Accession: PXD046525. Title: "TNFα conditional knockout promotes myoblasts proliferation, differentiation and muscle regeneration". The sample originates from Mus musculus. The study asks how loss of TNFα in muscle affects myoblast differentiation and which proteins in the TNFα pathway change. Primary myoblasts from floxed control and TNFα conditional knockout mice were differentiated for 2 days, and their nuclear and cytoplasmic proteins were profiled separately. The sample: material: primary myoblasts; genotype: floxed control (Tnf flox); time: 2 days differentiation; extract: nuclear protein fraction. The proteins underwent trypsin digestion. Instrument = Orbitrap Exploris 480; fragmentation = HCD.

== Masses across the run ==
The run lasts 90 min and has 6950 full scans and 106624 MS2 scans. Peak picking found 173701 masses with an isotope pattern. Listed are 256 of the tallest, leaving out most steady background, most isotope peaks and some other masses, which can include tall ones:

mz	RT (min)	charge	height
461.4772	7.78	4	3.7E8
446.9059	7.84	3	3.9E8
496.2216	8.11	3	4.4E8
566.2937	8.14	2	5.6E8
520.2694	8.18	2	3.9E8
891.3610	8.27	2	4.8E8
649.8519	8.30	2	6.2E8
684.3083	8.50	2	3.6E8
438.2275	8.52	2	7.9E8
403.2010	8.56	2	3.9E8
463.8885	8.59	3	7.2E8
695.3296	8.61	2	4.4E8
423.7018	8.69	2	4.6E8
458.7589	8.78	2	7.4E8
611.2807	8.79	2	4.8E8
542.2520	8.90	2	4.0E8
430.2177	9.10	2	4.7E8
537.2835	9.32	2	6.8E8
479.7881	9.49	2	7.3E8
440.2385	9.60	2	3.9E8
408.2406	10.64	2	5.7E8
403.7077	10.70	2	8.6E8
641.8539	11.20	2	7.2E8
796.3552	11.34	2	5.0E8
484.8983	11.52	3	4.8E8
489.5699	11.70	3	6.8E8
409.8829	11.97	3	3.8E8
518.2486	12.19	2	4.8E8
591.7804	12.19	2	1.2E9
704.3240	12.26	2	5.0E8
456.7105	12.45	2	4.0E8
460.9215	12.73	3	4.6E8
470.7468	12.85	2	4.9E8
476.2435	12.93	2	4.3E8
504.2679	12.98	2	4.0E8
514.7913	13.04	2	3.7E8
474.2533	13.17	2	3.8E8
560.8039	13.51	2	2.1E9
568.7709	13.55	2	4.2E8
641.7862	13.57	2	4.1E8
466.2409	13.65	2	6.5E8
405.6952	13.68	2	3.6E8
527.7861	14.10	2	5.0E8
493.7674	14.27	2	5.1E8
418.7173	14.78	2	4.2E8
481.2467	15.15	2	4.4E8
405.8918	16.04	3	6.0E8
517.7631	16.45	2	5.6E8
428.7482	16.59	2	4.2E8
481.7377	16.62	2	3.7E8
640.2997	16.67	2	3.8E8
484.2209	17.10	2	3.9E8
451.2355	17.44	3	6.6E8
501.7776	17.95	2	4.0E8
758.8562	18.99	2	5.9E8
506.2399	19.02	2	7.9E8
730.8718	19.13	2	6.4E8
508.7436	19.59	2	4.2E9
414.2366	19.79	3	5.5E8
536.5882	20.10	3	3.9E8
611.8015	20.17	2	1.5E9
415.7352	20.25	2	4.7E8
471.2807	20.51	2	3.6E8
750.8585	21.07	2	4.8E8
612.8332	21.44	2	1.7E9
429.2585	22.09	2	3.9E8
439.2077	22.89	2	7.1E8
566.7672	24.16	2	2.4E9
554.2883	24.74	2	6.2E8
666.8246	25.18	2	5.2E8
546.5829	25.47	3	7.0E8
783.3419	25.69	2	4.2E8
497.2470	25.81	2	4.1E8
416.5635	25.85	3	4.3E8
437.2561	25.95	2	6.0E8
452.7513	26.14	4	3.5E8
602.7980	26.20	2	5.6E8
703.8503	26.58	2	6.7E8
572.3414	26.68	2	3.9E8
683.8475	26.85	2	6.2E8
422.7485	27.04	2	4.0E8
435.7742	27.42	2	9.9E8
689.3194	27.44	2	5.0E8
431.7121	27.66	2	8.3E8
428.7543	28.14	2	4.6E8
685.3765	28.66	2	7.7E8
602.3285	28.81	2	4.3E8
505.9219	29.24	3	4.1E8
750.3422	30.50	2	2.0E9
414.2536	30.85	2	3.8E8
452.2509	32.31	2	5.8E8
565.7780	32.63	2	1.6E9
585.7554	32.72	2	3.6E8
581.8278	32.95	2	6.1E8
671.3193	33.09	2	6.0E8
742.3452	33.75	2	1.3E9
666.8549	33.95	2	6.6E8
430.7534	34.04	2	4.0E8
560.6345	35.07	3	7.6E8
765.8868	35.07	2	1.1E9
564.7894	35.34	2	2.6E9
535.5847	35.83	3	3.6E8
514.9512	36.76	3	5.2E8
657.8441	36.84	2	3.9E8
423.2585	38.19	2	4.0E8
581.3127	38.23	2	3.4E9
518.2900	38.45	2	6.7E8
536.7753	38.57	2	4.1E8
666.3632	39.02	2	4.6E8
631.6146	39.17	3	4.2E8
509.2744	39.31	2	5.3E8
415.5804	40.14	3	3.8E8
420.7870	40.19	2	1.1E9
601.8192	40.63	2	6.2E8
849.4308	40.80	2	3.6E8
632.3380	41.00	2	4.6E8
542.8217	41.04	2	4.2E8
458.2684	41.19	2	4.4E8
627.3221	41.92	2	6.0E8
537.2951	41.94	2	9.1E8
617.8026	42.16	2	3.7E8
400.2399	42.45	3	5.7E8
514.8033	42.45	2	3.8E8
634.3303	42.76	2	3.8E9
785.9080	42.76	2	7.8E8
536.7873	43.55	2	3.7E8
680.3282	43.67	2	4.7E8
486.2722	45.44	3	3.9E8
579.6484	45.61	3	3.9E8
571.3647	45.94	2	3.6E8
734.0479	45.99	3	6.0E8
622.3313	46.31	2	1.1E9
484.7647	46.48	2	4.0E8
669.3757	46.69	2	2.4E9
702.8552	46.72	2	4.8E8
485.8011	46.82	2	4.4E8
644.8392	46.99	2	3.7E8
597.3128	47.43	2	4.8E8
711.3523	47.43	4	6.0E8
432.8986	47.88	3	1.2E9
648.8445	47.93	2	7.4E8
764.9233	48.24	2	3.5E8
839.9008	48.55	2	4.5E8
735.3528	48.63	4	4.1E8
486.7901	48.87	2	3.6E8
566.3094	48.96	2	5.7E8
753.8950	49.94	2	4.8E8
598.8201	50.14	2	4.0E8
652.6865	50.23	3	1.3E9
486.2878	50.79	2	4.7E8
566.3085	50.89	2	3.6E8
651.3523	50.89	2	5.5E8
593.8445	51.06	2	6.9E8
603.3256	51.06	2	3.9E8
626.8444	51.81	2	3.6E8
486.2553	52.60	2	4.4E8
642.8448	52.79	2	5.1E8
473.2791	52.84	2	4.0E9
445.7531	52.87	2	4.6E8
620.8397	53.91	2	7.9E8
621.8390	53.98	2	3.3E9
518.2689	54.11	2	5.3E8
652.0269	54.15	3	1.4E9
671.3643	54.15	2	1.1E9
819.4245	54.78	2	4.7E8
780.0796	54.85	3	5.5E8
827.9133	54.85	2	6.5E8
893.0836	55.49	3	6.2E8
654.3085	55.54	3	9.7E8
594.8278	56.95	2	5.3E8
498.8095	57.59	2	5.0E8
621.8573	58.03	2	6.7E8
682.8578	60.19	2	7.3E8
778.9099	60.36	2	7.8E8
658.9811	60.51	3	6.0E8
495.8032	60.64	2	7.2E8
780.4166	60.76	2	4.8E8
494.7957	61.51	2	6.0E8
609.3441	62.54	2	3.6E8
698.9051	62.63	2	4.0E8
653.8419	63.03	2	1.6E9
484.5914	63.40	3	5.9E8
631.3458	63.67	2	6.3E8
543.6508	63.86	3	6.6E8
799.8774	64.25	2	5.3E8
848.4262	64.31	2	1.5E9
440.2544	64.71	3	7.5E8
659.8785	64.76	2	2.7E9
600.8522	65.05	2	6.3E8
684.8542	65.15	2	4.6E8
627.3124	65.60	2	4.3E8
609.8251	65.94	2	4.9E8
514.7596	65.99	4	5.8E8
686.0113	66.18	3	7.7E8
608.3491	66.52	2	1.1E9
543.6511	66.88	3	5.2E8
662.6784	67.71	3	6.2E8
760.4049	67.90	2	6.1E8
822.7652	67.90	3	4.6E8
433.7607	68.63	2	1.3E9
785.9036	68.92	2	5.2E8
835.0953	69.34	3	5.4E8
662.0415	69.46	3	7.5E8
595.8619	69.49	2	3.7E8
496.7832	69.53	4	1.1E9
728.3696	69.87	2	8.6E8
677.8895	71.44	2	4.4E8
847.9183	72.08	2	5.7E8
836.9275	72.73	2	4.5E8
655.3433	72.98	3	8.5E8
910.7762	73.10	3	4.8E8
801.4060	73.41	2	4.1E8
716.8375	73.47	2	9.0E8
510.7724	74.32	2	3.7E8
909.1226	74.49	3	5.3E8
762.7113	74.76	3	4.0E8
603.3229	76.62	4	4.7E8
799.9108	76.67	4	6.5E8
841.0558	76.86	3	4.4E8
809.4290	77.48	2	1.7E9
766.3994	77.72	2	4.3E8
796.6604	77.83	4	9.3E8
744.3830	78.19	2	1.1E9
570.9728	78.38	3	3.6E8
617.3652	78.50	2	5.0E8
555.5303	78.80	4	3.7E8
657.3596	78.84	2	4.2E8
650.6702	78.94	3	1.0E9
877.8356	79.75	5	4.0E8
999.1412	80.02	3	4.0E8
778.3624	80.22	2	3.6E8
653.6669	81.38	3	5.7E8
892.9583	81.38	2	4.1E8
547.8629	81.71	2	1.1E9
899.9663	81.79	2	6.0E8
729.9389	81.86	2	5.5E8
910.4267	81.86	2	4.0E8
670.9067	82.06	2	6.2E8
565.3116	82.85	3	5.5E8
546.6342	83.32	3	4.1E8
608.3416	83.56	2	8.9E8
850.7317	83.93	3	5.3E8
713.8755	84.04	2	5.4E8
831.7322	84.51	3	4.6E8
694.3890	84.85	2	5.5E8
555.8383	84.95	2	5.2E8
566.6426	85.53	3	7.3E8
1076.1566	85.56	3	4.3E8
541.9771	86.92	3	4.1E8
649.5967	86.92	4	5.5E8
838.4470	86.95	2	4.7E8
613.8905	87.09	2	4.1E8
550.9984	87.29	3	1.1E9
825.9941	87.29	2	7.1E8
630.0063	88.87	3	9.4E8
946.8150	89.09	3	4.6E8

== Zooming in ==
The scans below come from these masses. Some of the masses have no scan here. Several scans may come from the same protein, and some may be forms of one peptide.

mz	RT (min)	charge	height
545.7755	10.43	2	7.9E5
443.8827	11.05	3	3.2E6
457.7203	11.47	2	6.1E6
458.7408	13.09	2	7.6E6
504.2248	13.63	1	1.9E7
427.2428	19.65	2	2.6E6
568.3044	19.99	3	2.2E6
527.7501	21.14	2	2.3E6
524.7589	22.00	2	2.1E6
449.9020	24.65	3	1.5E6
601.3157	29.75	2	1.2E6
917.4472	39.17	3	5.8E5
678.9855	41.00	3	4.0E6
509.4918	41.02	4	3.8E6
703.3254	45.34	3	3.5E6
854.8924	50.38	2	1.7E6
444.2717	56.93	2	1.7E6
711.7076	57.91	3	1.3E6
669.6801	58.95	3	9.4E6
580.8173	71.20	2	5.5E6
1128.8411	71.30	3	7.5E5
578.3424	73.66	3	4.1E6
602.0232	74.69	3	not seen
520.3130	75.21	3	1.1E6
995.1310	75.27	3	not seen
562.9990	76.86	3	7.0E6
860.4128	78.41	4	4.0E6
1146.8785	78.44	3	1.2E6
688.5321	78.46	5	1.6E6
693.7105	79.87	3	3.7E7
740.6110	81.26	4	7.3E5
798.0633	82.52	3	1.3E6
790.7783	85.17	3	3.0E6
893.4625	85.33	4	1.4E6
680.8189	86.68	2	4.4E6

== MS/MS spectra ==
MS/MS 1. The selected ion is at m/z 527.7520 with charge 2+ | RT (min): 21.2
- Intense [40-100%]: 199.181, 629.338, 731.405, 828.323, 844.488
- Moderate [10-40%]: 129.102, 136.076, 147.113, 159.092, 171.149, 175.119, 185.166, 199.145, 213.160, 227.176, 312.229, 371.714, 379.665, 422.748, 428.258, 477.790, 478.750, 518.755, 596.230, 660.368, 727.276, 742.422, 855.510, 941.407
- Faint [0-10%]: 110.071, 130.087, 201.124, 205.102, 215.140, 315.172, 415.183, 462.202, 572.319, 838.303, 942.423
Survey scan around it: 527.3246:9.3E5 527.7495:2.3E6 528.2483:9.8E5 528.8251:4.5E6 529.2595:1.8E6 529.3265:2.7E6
Fragment assignments:
- y1-H2O+, 129.102
- y1-NH3+, 130.087
- y1+, 147.113
- a2+, 199.181
- b2+, 227.176
- y8-H2O++, 462.202
- y5+, 596.230
- y6+, 727.276
- y7+, 828.323
- y8+, 941.407
Best candidate: LLTMSC[Carbamidomethyl]SDK
ID confidence: firm
Other candidates: none close

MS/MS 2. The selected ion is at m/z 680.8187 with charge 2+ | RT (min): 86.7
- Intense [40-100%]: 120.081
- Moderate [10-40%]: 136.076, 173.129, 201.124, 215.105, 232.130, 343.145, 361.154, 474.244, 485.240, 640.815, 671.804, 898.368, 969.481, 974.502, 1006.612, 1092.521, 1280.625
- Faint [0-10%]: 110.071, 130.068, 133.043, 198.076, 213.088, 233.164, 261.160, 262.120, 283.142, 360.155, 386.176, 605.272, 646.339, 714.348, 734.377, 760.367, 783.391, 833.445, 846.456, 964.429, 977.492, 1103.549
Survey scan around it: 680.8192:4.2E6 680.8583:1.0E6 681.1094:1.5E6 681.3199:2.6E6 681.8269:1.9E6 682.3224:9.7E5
Fragment assignments:
- H immonium, 110.071
- F immonium, 120.081
- a1+, 133.043
- y2+, 261.160
- prec-H2O++, 671.804
- b5+, 714.348
- y6+, 760.367
Best candidate: C[Carbamidomethyl]HRFLPC[Carbamidomethyl]ENK
ID confidence: speculative
Other candidates: none close

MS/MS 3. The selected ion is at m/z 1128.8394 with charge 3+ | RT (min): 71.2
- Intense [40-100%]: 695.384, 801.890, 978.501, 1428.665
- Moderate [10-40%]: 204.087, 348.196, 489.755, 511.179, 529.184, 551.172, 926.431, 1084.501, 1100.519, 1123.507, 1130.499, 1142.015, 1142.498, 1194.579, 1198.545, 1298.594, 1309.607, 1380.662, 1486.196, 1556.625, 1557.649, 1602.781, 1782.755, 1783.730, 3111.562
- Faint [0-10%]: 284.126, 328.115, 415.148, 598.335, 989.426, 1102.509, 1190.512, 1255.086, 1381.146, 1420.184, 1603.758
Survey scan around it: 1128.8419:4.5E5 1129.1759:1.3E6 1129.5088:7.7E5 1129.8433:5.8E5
Fragment assignments:
- int(EPG), 284.126
- b3+, 328.115
- y7++, 348.196
- b4+, 415.148
- y10++, 489.755
- b5-H2O+, 511.179
- b5+, 529.184
- y6+, 598.335
- y7+, 695.384
- y16++, 801.890
- y10+, 978.501
- b9+, 989.426
- y21++, 1084.501
- b10+, 1102.509
- y22++, 1142.015
- y12+, 1194.579
- y23++, 1198.545
- y24++, 1255.086
- y25++, 1298.594
- y13+, 1309.607
- y27++, 1428.665
- b14+, 1556.625
- y16+, 1602.781
- b16+, 1782.755
Best candidate: DPDSNPYSLLDTSEPEPPVDSEPGEPPPASAR and a sodium ion in place of a proton (+21.982 Da), position not fixed by the fragments
ID confidence: tentative
Other candidates: none close

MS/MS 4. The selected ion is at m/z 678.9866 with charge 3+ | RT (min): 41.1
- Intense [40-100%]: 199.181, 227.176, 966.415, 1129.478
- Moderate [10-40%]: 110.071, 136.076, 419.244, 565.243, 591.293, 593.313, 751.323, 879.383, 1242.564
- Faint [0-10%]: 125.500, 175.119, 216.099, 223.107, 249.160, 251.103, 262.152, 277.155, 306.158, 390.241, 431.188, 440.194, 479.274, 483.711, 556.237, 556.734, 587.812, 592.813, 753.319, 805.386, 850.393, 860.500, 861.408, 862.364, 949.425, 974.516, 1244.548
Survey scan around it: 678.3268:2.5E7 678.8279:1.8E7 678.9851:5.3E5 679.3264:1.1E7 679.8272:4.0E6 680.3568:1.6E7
Fragment assignments:
- H immonium, 110.071
- y1+, 175.119
- y2+, 262.152
- y14++, 805.386
- y7+, 850.393
- b9+, 949.425
- b12+, 1242.564
Best candidate: HSSNPPLESHVGWVMDSR
ID confidence: good
Other candidates: none close
Further peaks fit a co-eluting peptide: ILYSQC[Carbamidomethyl]GDLMR (2+), giving b2+ 227.176, y2+ 306.158, y3+ 419.244, y5+ 591.293, y6+ 751.323, y7+ 879.383, y8+ 966.415, y9+ 1129.478

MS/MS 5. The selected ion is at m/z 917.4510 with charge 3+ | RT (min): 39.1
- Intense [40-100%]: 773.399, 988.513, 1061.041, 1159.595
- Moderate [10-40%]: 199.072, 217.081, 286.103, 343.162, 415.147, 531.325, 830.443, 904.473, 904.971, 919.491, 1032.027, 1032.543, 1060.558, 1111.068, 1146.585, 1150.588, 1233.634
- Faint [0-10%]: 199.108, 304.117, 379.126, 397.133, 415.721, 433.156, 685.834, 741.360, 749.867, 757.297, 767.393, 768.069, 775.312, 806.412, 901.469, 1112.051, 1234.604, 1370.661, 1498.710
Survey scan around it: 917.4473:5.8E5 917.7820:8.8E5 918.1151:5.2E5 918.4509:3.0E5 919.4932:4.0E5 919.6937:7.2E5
Fragment assignments:
- b2-H2O+, 199.072
- int(PT), 199.108
- b2+, 217.081
- b3-H2O+, 286.103
- b3+, 304.117
- int(PTGS), 343.162
- b4-H2O+, 415.147
- y8++, 415.721
- b4+, 433.156
- y5+, 531.325
- y14++, 685.834
- y15-NH3++, 741.360
- y15++, 749.867
- b8-H2O+, 757.297
- b8+, 775.312
- y16++, 806.412
- y8+, 830.443
- y9+, 901.469
- y18++, 904.473
- y18++ isotope, 904.971
- y10+, 988.513
- y21++, 1032.027
- y22++, 1060.558
- y23++, 1111.068
- y12+, 1146.585
- y24-H2O++, 1150.588
- y24++, 1159.595
- b13-H2O+, 1234.604
- y14+, 1370.661
- y15+, 1498.710
Best candidate: ESSEPTGSPAPVIQHSSASAPSN[Deamidated]GLSVR
ID confidence: good
Other candidates: none close

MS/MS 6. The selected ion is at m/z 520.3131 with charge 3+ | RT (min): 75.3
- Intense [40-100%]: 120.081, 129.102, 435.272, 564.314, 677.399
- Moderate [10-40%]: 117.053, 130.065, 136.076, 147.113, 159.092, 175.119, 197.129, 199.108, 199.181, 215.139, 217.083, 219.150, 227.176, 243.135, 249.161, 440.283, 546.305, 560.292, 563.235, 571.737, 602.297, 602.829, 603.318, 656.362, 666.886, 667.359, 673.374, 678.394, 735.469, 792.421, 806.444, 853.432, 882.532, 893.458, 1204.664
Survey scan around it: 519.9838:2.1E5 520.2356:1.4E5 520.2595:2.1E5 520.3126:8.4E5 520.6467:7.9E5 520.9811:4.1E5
Fragment assignments:
- F immonium, 120.081
- y1+, 175.119
- int(TL-H2O), 197.129
- int(PT), 199.108
- a2+, 199.181
- int(TL), 215.139
- int(SE), 217.083
- b2+, 227.176
- int(EI), 243.135
- y3+, 435.272
- y4-H2O+, 546.305
- y4+, 564.314
- y10++, 602.829
- y11++, 666.886
- y5+, 677.399
- b7-H2O+, 735.469
- y6+, 806.444
- b8+, 882.532
- y10+, 1204.664
Best candidate: LLKPTLSEIELFR
ID confidence: firm
Other candidates: none close

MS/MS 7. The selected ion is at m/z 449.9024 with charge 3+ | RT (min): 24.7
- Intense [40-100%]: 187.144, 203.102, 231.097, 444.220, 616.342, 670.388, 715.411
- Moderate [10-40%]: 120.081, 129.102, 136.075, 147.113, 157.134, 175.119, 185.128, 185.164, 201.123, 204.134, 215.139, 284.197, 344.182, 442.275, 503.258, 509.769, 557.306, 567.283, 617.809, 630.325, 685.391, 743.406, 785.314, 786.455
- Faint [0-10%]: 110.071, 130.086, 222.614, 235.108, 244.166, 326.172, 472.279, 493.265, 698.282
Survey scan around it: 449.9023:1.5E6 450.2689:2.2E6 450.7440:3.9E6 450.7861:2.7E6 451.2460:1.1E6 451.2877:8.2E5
Fragment assignments:
- H immonium, 110.071
- F immonium, 120.081
- y1-H2O+, 129.102
- y1-NH3+, 130.086
- y1+, 147.113
- a2+, 187.144
- y4-NH3++, 203.102
- b2+, 215.139
- prec-NH3+++, 444.220
- y5+, 493.265
- y9++, 509.769
- y10++, 567.283
- y11++, 617.809
- y6+, 630.325
- y7+, 743.406
Best candidate: ITDFQLHASTSK
ID confidence: firm
Other candidates: none close

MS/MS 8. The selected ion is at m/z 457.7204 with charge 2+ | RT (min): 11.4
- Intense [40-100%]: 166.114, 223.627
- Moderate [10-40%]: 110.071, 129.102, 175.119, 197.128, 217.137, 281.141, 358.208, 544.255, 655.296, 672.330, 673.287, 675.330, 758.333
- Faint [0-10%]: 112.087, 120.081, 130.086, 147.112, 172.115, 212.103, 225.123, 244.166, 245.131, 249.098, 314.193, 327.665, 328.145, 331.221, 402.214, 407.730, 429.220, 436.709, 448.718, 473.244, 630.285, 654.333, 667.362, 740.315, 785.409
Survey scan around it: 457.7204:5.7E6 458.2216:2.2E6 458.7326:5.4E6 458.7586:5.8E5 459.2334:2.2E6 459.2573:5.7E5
Fragment assignments:
- R-NH3 immonium, 112.087
- y1+, 175.119
- a2+, 197.128
- b2+, 225.123
- y4++, 281.141
- y2-NH3+, 314.193
- y2+, 331.221
- y3-NH3+, 429.220
- prec-H2O++, 448.718
- y5-NH3+, 673.287
- b6+, 740.315
Best candidate: [Gln->pyro-Glu]-QLEDDRR
ID confidence: firm
Other candidates: none close

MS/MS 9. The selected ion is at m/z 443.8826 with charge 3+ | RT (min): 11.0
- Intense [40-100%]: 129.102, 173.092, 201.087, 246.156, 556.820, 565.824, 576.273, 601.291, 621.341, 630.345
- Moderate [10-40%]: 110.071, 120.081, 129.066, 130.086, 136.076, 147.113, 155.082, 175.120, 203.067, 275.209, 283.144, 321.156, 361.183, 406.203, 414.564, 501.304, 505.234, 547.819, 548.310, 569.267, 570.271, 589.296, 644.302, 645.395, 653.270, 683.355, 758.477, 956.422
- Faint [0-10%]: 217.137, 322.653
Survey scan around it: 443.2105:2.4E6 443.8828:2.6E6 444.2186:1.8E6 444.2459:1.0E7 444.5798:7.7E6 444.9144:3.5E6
Fragment assignments:
- b2+, 129.066
- y1+, 175.120
- y2+, 246.156
- y3+, 361.183
- y5+, 589.296
- y11++, 601.291
Best candidate: GAGNRPGMEVDAR
ID confidence: good
Other candidates: none close

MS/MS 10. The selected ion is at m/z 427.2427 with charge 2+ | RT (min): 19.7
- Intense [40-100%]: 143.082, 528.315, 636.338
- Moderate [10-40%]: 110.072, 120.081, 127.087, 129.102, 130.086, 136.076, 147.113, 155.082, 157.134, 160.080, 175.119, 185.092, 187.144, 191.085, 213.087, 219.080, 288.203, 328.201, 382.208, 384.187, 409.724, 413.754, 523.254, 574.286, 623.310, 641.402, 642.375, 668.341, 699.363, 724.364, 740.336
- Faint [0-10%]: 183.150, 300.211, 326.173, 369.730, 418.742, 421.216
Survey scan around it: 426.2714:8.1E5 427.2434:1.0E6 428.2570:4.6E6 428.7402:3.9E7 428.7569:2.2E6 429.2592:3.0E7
Fragment assignments:
- y1-H2O+, 129.102
- y1-NH3+, 130.086
- y1+, 147.113
- a2+, 185.092
- b2+, 213.087
- b3+, 326.173
- y7++, 369.730
- int(PQGV), 382.208
- y5+, 528.315
- y6+, 641.402
Best candidate: DPLPQGVK
ID confidence: firm
Other candidates: none close

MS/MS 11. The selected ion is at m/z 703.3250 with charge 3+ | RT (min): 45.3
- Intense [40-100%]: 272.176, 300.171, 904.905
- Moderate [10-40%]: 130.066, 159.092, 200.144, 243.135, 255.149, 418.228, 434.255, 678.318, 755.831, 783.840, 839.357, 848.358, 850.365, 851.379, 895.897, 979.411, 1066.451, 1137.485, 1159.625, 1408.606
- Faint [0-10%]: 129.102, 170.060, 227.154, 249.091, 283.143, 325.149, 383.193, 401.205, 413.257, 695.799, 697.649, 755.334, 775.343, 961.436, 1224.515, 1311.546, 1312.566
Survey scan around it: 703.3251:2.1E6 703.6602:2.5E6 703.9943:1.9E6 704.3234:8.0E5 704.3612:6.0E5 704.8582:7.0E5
Fragment assignments:
- y1-H2O+, 129.102
- W immonium, 159.092
- int(LE), 243.135
- a2+, 272.176
- b2+, 300.171
- int(LEGT), 401.205
- b3+, 413.257
- y3+, 434.255
- y5+, 678.318
- y13-H2O++, 695.799
- prec-NH3+++, 697.649
- y14++, 755.334
- y14++ isotope, 755.831
- y6-H2O+, 775.343
- y15++, 783.840
- y16-H2O++, 839.357
- y16++, 848.358
- y7+, 850.365
- y17-H2O++, 895.897
- y17++, 904.905
- y18++, 961.436
- y8+, 979.411
- y9+, 1066.451
- y10+, 1137.485
- y11+, 1224.515
- y12+, 1311.546
- y13+, 1408.606
Best candidate: WLLEGTPSSASEGDEDMRK
ID confidence: firm
Other candidates: none close

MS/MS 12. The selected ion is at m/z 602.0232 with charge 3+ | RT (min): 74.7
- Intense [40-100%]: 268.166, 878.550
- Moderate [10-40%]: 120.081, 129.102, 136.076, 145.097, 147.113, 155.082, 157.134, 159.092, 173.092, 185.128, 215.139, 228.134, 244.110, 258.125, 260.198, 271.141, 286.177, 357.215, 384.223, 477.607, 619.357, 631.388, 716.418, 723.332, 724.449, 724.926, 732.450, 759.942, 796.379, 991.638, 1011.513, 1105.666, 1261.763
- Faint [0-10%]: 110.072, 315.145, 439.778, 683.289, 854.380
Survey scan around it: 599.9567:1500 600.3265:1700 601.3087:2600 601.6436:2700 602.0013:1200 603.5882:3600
Fragment assignments:
- H immonium, 110.072
- y1-H2O+, 129.102
- a2+, 145.097
- y1+, 147.113
- b2-H2O+, 155.082
- int(LA-CO), 157.134
- W immonium, 159.092
- b2+, 173.092
- int(LA), 185.128
- int(TL), 215.139
- int(NL), 228.134
- int(WG), 244.110
- int(AW), 258.125
- y2+, 260.198
- b3-H2O+, 268.166
- int(GVN), 271.141
- b3+, 286.177
- int(AWG), 315.145
- b4+, 357.215
- int(GVNL), 384.223
- y8++, 439.778
- int(PAHTVI), 619.357
- y12++, 631.388
- y14++, 759.942
- y8+, 878.550
- y9+, 991.638
- y10+, 1105.666
- y12+, 1261.763
Best candidate: ATLAWGVNLPAHTVIIK
ID confidence: firm
Other candidates: none close

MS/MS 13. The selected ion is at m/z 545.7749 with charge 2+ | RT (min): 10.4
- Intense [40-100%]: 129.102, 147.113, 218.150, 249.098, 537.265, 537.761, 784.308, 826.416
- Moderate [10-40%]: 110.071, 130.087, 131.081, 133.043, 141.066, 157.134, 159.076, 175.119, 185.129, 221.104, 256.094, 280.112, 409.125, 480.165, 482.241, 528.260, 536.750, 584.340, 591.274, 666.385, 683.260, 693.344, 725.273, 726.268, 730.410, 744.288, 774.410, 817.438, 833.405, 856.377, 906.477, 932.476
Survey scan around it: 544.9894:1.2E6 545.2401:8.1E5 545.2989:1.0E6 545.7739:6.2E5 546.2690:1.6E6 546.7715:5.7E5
Fragment assignments:
- y1-H2O+, 129.102
- y1-NH3+, 130.087
- a2+, 131.081
- b2-H2O+, 141.066
- y1+, 147.113
- b2+, 159.076
- b3-H2O+, 256.094
- y5-H2O+, 584.340
- y7+, 730.410
- y8+, 817.438
- y9+, 932.476
Best candidate: GTDSGAQEVVK
ID confidence: good
Other candidates: none close

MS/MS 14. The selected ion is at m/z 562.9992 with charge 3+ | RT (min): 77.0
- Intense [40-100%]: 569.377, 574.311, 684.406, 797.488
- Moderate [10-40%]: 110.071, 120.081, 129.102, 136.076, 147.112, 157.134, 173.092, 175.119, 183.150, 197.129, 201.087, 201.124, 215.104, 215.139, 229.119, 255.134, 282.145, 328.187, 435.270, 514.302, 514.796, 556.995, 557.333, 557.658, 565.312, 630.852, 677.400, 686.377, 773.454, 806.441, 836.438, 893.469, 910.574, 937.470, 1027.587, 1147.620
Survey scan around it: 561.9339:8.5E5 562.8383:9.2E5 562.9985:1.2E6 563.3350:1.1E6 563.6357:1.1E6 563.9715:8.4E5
Against scan 6, this peptide measures about 128.06 Da heavier. Shared peaks include scan 6's y1+, y3+, y5+ and y6+.
Fragment assignments:
- F immonium, 120.081
- y1+, 175.119
- y3+, 435.270
- prec-H2O+++, 556.995
- prec-NH3+++, 557.333
- y5+, 677.400
- y6+, 806.441
- y7+, 893.469
Best candidate: QLLKPTLSEIELFR
ID confidence: good
Other candidates: none close

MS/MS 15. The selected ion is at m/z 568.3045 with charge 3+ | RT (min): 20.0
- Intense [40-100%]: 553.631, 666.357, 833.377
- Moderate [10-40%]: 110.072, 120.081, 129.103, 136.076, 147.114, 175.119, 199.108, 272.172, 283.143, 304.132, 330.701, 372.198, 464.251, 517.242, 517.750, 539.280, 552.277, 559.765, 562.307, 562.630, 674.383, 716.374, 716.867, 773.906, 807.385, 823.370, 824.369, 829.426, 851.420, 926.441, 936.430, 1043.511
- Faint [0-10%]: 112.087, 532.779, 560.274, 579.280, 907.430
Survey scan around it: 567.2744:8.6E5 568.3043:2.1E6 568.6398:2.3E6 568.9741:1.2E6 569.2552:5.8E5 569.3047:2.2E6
Fragment assignments:
- R-NH3 immonium, 112.087
- F immonium, 120.081
- y1+, 175.119
- y2+, 272.172
- y5++, 330.701
- b3+, 372.198
- y9++, 532.779
- prec-H2O+++, 562.307
- prec-NH3+++, 562.630
- y12++, 666.357
- b13++, 716.374
- b10+, 1043.511
Best candidate: TNRPGISTTDR[Dimethyl]GFPR
ID confidence: tentative
Other candidates: none close

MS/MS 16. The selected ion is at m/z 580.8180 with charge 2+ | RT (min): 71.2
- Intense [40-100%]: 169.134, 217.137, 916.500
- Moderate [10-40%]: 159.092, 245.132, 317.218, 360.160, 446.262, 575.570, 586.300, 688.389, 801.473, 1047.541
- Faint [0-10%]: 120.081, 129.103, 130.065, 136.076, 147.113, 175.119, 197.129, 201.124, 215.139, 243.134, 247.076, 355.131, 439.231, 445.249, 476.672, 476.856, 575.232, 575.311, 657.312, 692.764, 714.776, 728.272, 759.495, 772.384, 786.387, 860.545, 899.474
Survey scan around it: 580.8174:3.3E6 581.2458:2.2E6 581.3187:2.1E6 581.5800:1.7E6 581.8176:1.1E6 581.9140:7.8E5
Fragment assignments:
- y1-H2O+, 129.103
- y1+, 147.113
- int(LE-CO), 215.139
- a2+, 217.137
- int(LE), 243.134
- b2+, 245.132
- int(MD), 247.076
- y3+, 317.218
- b3+, 360.160
- y4+, 446.262
- y5+, 575.311
- y6+, 688.389
- y7+, 801.473
- y8-NH3+, 899.474
- y8+, 916.500
- y9+, 1047.541
Best candidate: LMDLLEEGLK
ID confidence: firm
Other candidates: none close

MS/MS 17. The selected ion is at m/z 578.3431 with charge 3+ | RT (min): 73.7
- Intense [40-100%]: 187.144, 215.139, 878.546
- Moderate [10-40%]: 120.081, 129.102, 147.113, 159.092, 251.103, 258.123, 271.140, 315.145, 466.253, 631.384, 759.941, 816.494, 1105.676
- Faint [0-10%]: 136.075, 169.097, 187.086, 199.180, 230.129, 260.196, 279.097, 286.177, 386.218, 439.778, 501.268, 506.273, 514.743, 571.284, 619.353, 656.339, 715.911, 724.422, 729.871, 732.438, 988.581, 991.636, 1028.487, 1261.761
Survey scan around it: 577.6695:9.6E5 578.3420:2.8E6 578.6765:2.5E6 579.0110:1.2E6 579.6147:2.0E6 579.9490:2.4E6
Relative to scan 12, the neutral mass is about 71.04 Da lighter. Shared peaks include scan 12's y2+, y8+, y8++, y9+, y10+, y12+, y12++ and y14++. Moved by the same mass: scan 12's b3+ to 215.139 (b2+ here), b4+ to 286.177 (b3+ here).
Fragment assignments:
- y1-H2O+, 129.102
- y1+, 147.113
- W immonium, 159.092
- int(PA), 169.097
- y3++, 187.144
- b2+, 215.139
- int(AW-CO), 230.129
- int(AW), 258.123
- y2+, 260.196
- int(GVN), 271.140
- b3+, 286.177
- int(AWG), 315.145
- y8++, 439.778
- int(PAHTV), 506.273
- int(PAHTVI), 619.353
- y12++, 631.384
- y13-NH3++, 715.911
- y13++, 724.422
- y14++, 759.941
- y15++, 816.494
- y8+, 878.546
- y9+, 991.636
- y10+, 1105.676
- y12+, 1261.761
Best candidate: TLAWGVNLPAHTVIIK
ID confidence: firm
Other candidates: none close

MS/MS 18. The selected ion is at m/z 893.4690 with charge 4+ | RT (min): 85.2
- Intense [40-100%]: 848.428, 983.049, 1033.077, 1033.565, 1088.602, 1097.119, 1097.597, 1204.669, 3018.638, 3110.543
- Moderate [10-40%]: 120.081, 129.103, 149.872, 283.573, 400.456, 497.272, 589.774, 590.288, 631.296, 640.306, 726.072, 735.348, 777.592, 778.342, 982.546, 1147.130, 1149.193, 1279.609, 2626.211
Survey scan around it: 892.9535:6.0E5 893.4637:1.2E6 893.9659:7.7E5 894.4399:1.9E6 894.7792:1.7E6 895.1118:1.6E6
Fragment assignments:
- F immonium, 120.081
- b10++, 589.774
- b11-H2O++, 631.296
- b11++, 640.306
- b6+, 735.348
- b7+, 848.428
- y16++, 982.546
- y16++ isotope, 983.049
- y17++, 1033.077
- y18-NH3++, 1088.602
- y18++, 1097.119
- y10+, 1204.669
- b11+, 1279.609
Best candidate: IASHYYITNDTVQTYNQLLKPTLSEIELFR
ID confidence: good
Other candidates: none close

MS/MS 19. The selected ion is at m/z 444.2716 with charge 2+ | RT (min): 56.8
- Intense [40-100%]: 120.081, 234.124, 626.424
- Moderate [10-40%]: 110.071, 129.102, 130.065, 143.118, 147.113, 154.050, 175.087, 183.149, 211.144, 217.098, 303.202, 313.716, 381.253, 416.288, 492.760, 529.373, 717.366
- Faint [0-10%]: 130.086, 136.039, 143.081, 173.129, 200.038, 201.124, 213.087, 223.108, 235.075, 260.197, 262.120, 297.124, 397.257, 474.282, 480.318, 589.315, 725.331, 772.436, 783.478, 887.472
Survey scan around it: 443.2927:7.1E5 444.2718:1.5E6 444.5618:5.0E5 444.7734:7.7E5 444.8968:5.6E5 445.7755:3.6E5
Fragment assignments:
- F immonium, 120.081
- y1-H2O+, 129.102
- y1-NH3+, 130.086
- y1+, 147.113
- int(PI-CO), 183.149
- int(PI), 211.144
- a2+, 234.124
- b2+, 262.120
- y3+, 303.202
- y6++, 313.716
- int(PIIG), 381.253
- y4+, 416.288
- int(PIIGV), 480.318
- y5+, 529.373
- y6+, 626.424
Best candidate: NFPIIGVK
ID confidence: firm
Other candidates: none close

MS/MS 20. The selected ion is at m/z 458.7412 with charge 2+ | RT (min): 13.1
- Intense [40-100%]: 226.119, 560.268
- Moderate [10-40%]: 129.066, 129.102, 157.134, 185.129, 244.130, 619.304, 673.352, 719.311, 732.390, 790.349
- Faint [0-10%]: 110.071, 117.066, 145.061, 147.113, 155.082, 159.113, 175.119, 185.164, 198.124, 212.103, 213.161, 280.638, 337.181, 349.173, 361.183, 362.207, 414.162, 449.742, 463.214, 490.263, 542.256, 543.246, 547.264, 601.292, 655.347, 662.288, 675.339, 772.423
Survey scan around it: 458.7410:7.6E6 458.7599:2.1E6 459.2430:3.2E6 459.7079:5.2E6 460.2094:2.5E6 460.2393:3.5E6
Fragment assignments:
- a2+, 117.066
- y1-H2O+, 129.102
- b2+, 145.061
- y1+, 147.113
- int(VL-CO), 185.164
- int(PN), 212.103
- int(VL), 213.161
- b3-H2O+, 226.119
- b3+, 244.130
- y5++, 280.638
- y6++, 337.181
- y3+, 349.173
- int(PNSD), 414.162
- y4+, 463.214
- y5-H2O+, 542.256
- y5-NH3+, 543.246
- y5+, 560.268
- b7+, 655.347
- y6+, 673.352
- y7+, 772.423
Best candidate: GSVLPNSDK
ID confidence: firm
Other candidates: none close
Further peaks fit a co-eluting peptide: GAAGDWGER (2+), giving b2+ 129.066, y1+ 175.119, y3+ 361.183, y4+ 547.264, y5+ 662.288, y6+ 719.311, y7+ 790.349

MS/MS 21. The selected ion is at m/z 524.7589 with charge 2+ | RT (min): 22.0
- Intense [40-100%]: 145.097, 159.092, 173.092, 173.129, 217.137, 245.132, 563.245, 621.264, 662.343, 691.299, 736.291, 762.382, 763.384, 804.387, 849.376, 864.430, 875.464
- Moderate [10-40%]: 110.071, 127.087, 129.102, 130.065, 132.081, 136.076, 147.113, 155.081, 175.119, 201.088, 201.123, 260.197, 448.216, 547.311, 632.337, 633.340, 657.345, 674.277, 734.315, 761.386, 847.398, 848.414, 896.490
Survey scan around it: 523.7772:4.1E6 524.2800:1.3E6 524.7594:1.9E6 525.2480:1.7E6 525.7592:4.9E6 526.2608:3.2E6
Fragment assignments:
- y1+, 175.119
- a2+, 217.137
- b2+, 245.132
- y4+, 448.216
- y5+, 563.245
- y6-NH3+, 674.277
- y6+, 691.299
- y7+, 804.387
Best candidate: MLLQN[Deamidated]SEGR
ID confidence: firm
Other candidates: none close

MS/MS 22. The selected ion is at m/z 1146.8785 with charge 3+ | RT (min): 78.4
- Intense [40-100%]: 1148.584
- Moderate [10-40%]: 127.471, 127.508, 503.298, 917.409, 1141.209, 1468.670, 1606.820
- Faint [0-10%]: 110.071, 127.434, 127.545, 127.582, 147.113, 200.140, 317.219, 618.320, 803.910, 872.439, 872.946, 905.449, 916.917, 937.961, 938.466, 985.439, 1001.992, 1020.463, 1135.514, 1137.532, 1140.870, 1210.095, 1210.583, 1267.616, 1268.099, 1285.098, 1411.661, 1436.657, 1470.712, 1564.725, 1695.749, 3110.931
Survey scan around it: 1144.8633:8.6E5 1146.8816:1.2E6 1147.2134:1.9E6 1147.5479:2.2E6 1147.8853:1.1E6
Fragment assignments:
- H immonium, 110.071
- y1+, 147.113
- a2+, 200.140
- y3+, 317.219
- y4+, 503.298
- y5+, 618.320
- b14++, 803.910
- b15++, 872.439
- b15++ isotope, 872.946
- y8+, 905.449
- y16++, 916.917
- b16++, 937.961
- b16++ isotope, 938.466
- y17++, 985.439
- b17++, 1001.992
- y9+, 1020.463
- prec-H2O+++, 1140.870
- prec-NH3+++, 1141.209
- b21++, 1210.095
- b22++, 1267.616
- y13+, 1436.657
- b26++, 1468.670
- y14+, 1564.725
- b14+, 1606.820
- y15+, 1695.749
Best candidate: NLSQILSDREEIAHHMQSTLDDATDDWGIK
ID confidence: good
Other candidates: none close

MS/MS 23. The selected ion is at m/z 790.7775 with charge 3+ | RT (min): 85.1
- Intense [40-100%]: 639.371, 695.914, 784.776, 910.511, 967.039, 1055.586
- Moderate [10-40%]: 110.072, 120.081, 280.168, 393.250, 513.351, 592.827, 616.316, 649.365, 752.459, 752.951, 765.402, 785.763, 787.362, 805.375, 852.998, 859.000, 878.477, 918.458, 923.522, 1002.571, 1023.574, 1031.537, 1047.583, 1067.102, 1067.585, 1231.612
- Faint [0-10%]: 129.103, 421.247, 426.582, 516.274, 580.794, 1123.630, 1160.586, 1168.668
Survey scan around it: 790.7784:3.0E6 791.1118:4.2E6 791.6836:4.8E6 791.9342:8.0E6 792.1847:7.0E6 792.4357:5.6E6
Fragment assignments:
- H immonium, 110.072
- b4-NH3+, 421.247
- b11-H2O++, 592.827
- b12-H2O++, 649.365
- prec-H2O+++, 784.776
- y16++, 859.000
- y17++, 923.522
- y18++, 967.039
- y19++, 1023.574
- b10-H2O+, 1047.583
- y10+, 1055.586
- y11+, 1168.668
Best candidate: QPVLSEGLQLHLPQVLADAVSR
ID confidence: good
Other candidates: none close

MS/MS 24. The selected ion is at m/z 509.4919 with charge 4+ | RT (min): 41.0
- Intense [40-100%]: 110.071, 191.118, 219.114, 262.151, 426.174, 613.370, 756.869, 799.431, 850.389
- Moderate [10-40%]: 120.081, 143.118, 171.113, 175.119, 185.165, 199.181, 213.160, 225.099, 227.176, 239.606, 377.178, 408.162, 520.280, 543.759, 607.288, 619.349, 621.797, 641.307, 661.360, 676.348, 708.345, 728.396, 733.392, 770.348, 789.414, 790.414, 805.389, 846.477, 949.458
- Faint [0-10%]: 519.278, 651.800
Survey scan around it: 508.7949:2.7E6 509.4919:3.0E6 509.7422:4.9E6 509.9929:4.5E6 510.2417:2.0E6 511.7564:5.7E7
Same neutral mass as scan 4, at another charge and at about the same time. The peaks in common include that scan's y1+, y2+, y7+ and y14++.
Fragment assignments:
- H immonium, 110.071
- y1+, 175.119
- b2+, 225.099
- y2+, 262.151
- y3+, 377.178
- b4-H2O+, 408.162
- b4+, 426.174
- y5+, 607.288
- b12++, 621.797
- y11++, 651.800
- y12++, 708.345
- y13++, 756.869
- y14++, 805.389
- y7+, 850.389
- y8+, 949.458
Best candidate: HSSNPPLESHVGWVMDSR
ID confidence: firm
Other candidates: none close

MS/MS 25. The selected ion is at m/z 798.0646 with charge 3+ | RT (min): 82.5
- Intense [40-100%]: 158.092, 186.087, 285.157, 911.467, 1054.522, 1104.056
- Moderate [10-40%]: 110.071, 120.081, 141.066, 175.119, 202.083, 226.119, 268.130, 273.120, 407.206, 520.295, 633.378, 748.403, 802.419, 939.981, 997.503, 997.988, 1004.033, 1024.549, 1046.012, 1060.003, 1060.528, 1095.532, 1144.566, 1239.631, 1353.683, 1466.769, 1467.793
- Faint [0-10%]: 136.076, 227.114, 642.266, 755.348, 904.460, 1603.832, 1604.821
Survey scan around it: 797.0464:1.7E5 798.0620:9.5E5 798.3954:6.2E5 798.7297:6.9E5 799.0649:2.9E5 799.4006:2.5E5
Fragment assignments:
- H immonium, 110.071
- F immonium, 120.081
- Y immonium, 136.076
- a2+, 158.092
- y1+, 175.119
- b2+, 186.087
- int(NS), 202.083
- b3-NH3+, 268.130
- b3+, 285.157
- y3+, 407.206
- y4+, 520.295
- y5+, 633.378
- y6+, 748.403
- y13++, 802.419
- y15++, 904.460
- y7+, 911.467
- y16++, 939.981
- y17++, 997.503
- y8+, 1024.549
- y18-NH3++, 1046.012
- y18++, 1054.522
- y19-NH3++, 1095.532
- y19++, 1104.056
- y10+, 1239.631
- y11+, 1353.683
- y12+, 1466.769
- y13+, 1603.832
Best candidate: NAVNDAGFHLNSQLYDIITMR
ID confidence: firm
Other candidates: none close

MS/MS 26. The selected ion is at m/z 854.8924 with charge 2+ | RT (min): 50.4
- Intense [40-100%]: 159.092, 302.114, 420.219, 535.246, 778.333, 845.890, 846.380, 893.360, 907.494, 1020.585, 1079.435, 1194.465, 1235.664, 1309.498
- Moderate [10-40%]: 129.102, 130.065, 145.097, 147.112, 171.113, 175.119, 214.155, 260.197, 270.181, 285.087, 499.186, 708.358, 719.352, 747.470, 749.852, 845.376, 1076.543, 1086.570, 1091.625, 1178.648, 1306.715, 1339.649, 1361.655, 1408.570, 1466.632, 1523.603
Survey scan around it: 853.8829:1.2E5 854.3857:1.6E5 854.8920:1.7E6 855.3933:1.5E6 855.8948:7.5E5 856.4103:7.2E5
Fragment assignments:
- y1-H2O+, 129.102
- y1+, 147.112
- a2+, 214.155
- y2+, 260.197
- prec-H2O++, 845.376
- y13+, 1466.632
Best candidate: QIAGDDMEIC[Carbamidomethyl]ADELK via the M+1 peak
ID confidence: tentative
Other candidates: LRVC[Carbamidomethyl]M[Oxidation]ENPRNSC[Carbamidomethyl]R via the M+1 peak (speculative)
The evidence is split between these peptides.

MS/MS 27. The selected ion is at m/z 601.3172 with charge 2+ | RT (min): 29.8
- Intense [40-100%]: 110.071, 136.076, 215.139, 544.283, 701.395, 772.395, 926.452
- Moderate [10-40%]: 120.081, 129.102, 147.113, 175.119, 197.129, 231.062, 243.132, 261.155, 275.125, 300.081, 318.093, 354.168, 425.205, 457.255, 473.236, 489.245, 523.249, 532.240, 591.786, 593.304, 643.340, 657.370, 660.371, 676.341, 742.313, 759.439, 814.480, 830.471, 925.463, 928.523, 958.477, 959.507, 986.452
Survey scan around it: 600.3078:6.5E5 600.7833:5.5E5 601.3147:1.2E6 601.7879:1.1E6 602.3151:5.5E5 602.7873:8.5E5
Fragment assignments:
- y1+, 175.119
- y4+, 489.245
- y6+, 701.395
- y7+, 814.480
- y8+, 928.523
Best candidate: AN[Deamidated]SNLVLQADR
ID confidence: fair
Other candidates: ANSNLVLQADR via the M+1 peak (speculative)
A deamidated peptide is hard to tell from a heavier isotope of the unmodified one.

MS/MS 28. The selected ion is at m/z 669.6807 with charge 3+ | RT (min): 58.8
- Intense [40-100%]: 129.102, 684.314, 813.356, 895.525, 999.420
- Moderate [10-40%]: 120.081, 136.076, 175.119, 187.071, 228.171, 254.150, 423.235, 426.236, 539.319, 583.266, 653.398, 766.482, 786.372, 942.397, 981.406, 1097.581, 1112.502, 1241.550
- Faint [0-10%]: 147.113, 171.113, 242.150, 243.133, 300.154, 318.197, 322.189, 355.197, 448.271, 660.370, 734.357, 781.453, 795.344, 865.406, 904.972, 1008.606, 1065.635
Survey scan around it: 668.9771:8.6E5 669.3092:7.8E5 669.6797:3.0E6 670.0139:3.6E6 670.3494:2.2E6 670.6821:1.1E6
Fragment assignments:
- F immonium, 120.081
- int(LG), 171.113
- y1+, 175.119
- int(GE), 187.071
- b2+, 228.171
- int(IE), 243.133
- int(VPG), 254.150
- int(ELG), 300.154
- b7-H2O++, 318.197
- y2+, 322.189
- int(PGVT), 355.197
- y3+, 423.235
- int(PGVTA), 426.236
- int(PGVTAI), 539.319
- y4+, 583.266
- b7+, 653.398
- y5+, 684.314
- b8+, 766.482
- y6-H2O+, 795.344
- y6+, 813.356
- b9+, 895.525
- y7+, 942.397
- y8-H2O+, 981.406
- y8+, 999.420
- b10+, 1008.606
- b11+, 1065.635
- y9+, 1112.502
- y10+, 1241.550
Best candidate: KVPGVTAIELGEETC[Carbamidomethyl]TFR
ID confidence: firm
Other candidates: none close

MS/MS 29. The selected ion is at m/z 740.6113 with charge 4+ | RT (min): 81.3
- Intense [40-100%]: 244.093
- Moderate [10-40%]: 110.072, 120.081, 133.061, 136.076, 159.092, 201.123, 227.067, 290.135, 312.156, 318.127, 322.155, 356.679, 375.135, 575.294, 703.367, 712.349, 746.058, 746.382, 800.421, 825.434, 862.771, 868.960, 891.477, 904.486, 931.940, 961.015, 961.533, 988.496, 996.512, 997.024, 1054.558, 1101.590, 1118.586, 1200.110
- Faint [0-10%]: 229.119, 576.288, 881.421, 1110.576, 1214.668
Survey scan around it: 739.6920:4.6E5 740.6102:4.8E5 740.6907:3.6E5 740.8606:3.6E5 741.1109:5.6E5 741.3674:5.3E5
Fragment assignments:
- H immonium, 110.072
- Y immonium, 136.076
- W immonium, 159.092
- b2-NH3+, 227.067
- b2+, 244.093
- int(MW-CO), 290.135
- int(MW), 318.127
- y7++, 356.679
- b3+, 375.135
- y6+, 575.294
- y7+, 712.349
- y21+++, 746.058
- y22+++, 800.421
- y8+, 825.434
- y16++, 868.960
- y17++, 904.486
- y18++, 961.015
- y9+, 988.496
- y10+, 1101.590
- y21++, 1118.586
- y22++, 1200.110
- y11+, 1214.668
Best candidate: DQMWYEDALASNHAIILYLHGNAGTR
ID confidence: firm
Other candidates: none close

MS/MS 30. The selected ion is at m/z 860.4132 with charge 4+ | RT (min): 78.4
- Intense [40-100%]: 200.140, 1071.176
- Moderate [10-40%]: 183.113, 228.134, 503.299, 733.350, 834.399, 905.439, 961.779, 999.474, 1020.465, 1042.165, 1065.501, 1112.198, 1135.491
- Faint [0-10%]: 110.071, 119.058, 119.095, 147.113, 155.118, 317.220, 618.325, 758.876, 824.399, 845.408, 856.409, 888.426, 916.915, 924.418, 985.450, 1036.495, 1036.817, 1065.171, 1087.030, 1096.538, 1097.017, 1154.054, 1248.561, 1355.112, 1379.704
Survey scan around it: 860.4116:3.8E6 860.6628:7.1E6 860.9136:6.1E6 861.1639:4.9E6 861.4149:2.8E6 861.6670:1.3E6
The same neutral mass as scan 22, at another charge and at about the same time. Shared peaks include scan 22's y1+, y3+, y4+, y5+, y8+, y9+, y16++ and y17++.
Fragment assignments:
- H immonium, 110.071
- y1+, 147.113
- a2+, 200.140
- b2+, 228.134
- y3+, 317.220
- y4+, 503.299
- y5+, 618.325
- y6+, 733.350
- y7+, 834.399
- b22+++, 845.408
- y8+, 905.439
- y16++, 916.915
- y25+++, 961.779
- y17++, 985.450
- y26+++, 999.474
- y9+, 1020.465
- b18-H2O++, 1036.495
- y27+++, 1042.165
- y28+++, 1071.176
- b19-H2O++, 1087.030
- y10+, 1135.491
Best candidate: NLSQILSDREEIAHHMQSTLDDATDDWGIK
ID confidence: firm
Other candidates: none close

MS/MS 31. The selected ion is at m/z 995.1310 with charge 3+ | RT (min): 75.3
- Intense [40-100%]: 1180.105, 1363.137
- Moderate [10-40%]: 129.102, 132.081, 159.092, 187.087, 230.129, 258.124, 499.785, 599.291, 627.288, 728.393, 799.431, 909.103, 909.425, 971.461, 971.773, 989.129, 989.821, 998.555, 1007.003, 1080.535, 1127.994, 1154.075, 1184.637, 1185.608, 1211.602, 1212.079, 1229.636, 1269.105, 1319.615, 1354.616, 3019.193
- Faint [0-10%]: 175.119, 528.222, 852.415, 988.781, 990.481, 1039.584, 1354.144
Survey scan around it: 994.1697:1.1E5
Fragment assignments:
- W immonium, 159.092
- y1+, 175.119
- a2+, 230.129
- b2+, 258.124
- y9++, 499.785
- y6+, 728.393
- y7+, 799.431
- prec-H2O+++, 988.781
- prec-NH3+++, 989.129
- y9+, 998.555
- y18++, 1007.003
- y19++, 1080.535
- b20++, 1127.994
- y20++, 1154.075
- y21++, 1211.602
- y22++, 1269.105
- y23++, 1319.615
- y24-H2O++, 1354.144
- y24-NH3++, 1354.616
- y24++, 1363.137
Best candidate: AWSTDDFFAGLREDEEDAKAPEEVVR via the M+1 peak
ID confidence: good
Other candidates: none close

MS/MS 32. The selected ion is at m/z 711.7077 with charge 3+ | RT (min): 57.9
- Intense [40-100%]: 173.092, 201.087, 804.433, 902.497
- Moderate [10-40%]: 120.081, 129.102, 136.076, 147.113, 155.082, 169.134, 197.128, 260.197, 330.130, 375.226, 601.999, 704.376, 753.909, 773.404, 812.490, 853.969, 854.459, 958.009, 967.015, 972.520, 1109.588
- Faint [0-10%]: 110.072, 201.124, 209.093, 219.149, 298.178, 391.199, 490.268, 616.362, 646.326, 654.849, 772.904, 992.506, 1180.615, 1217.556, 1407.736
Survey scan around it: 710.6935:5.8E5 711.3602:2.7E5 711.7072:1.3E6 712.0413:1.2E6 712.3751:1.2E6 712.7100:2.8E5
Fragment assignments:
- H immonium, 110.072
- y1-H2O+, 129.102
- y1+, 147.113
- int(PV-CO), 169.134
- a2+, 173.092
- int(PV), 197.128
- b2+, 201.087
- int(VT), 201.124
- y2+, 260.197
- int(PVT), 298.178
- b3+, 330.130
- y3+, 375.226
- y16+++, 601.999
- y5+, 616.362
- y11-NH3++, 646.326
- y11++, 654.849
- y12++, 704.376
- y13++, 753.909
- y14++, 804.433
- y7+, 812.490
- y15++, 853.969
- y16++, 902.497
- y17-H2O++, 958.009
- y17++, 967.015
- y8+, 972.520
- y9+, 1109.588
- y10+, 1180.615
- y12+, 1407.736
Best candidate: AEEPVTVVQAHC[Carbamidomethyl]PVQLDLK
ID confidence: firm
Other candidates: none close

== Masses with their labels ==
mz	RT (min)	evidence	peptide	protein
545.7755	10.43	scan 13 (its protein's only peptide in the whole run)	GTDSGAQEVVK	Arfgef2 (rests on one peptide)
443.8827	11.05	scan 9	GAGNRPGMEVDAR	Dpysl3
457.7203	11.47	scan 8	[Gln->pyro-Glu]-QLEDDRR	Palm
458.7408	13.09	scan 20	GSVLPNSDK	Scp2
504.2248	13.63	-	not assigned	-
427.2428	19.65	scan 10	DPLPQGVK	Palm
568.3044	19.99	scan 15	TNRPGISTTDR[Dimethyl]GFPR (only a guess)	Pabpn1, if the peptide is right
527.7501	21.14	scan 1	LLTMSC[Carbamidomethyl]SDK	Adarb1
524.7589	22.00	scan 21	MLLQN[Deamidated]SEGR	Snrnp200
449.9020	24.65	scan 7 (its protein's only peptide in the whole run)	ITDFQLHASTSK	Cpxm2 (rests on one peptide)
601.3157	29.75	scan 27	AN[Deamidated]SNLVLQADR (uncertain)	Snrnp200
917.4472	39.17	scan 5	ESSEPTGSPAPVIQHSSASAPSN[Deamidated]GLSVR	Atf7
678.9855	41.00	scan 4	HSSNPPLESHVGWVMDSR	Larp1
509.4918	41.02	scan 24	HSSNPPLESHVGWVMDSR	Larp1
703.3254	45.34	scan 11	WLLEGTPSSASEGDEDMRK	Palm
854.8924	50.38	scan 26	QIAGDDMEIC[Carbamidomethyl]ADELK via the M+1 peak (only a guess)	Capn3, if the peptide is right
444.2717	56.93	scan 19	NFPIIGVK	Capn3
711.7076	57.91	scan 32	AEEPVTVVQAHC[Carbamidomethyl]PVQLDLK	Ighmbp2
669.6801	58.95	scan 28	KVPGVTAIELGEETC[Carbamidomethyl]TFR	Fxr2
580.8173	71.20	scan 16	LMDLLEEGLK	Rars1
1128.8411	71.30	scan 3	DPDSNPYSLLDTSEPEPPVDSEPGEPPPASAR, carrying a sodium ion in place of a proton (+21.982 Da) at an undetermined site (only a guess)	Fxr2, if the peptide is right
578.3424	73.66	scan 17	TLAWGVNLPAHTVIIK	Snrnp200
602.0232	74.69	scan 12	ATLAWGVNLPAHTVIIK	Snrnp200
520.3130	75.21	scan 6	LLKPTLSEIELFR	Snrnp200
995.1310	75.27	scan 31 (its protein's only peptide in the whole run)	AWSTDDFFAGLREDEEDAKAPEEVVR via the M+1 peak	Wdr55 (rests on one peptide)
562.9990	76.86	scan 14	QLLKPTLSEIELFR	Snrnp200
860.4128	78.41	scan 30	NLSQILSDREEIAHHMQSTLDDATDDWGIK	Stom
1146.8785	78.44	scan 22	NLSQILSDREEIAHHMQSTLDDATDDWGIK	Stom
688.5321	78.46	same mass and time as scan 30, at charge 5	NLSQILSDREEIAHHMQSTLDDATDDWGIK	Stom
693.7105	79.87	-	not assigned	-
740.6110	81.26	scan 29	DQMWYEDALASNHAIILYLHGNAGTR	Abhd12
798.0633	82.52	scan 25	NAVNDAGFHLNSQLYDIITMR	Capn3
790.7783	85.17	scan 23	QPVLSEGLQLHLPQVLADAVSR	Adarb1
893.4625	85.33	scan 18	IASHYYITNDTVQTYNQLLKPTLSEIELFR	Snrnp200
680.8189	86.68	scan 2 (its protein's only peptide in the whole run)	C[Carbamidomethyl]HRFLPC[Carbamidomethyl]ENK (only a guess)	Il10, if the peptide is right (rests on one peptide)

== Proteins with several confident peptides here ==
- Scans 1 and 23: 2 peptides of Double-stranded RNA-specific editase 1 (Adarb1, Q91ZS8). These scans cover residues 308-329 and 521-529 of its 711 residues.
- Scans 6, 12, 14, 17, 18, 21 and 27: 7 peptides of U5 small nuclear ribonucleoprotein 200 kDa helicase (Snrnp200, Q6P4T2). These scans cover residues 15-25, 813-829, 987-1016 and 1367-1375 of its 2136 residues.
- Scans 8, 10 and 11: 3 peptides of Paralemmin-1 (Palm, Q9Z0P4). These scans cover residues 34-40, 54-72 and 196-203 of its 383 residues.
- Scans 19 and 25: 2 peptides of Calpain-3 (Capn3, Q64691). These scans cover residues 50-57 and 749-769 of its 821 residues. Scan 26 may belong here too.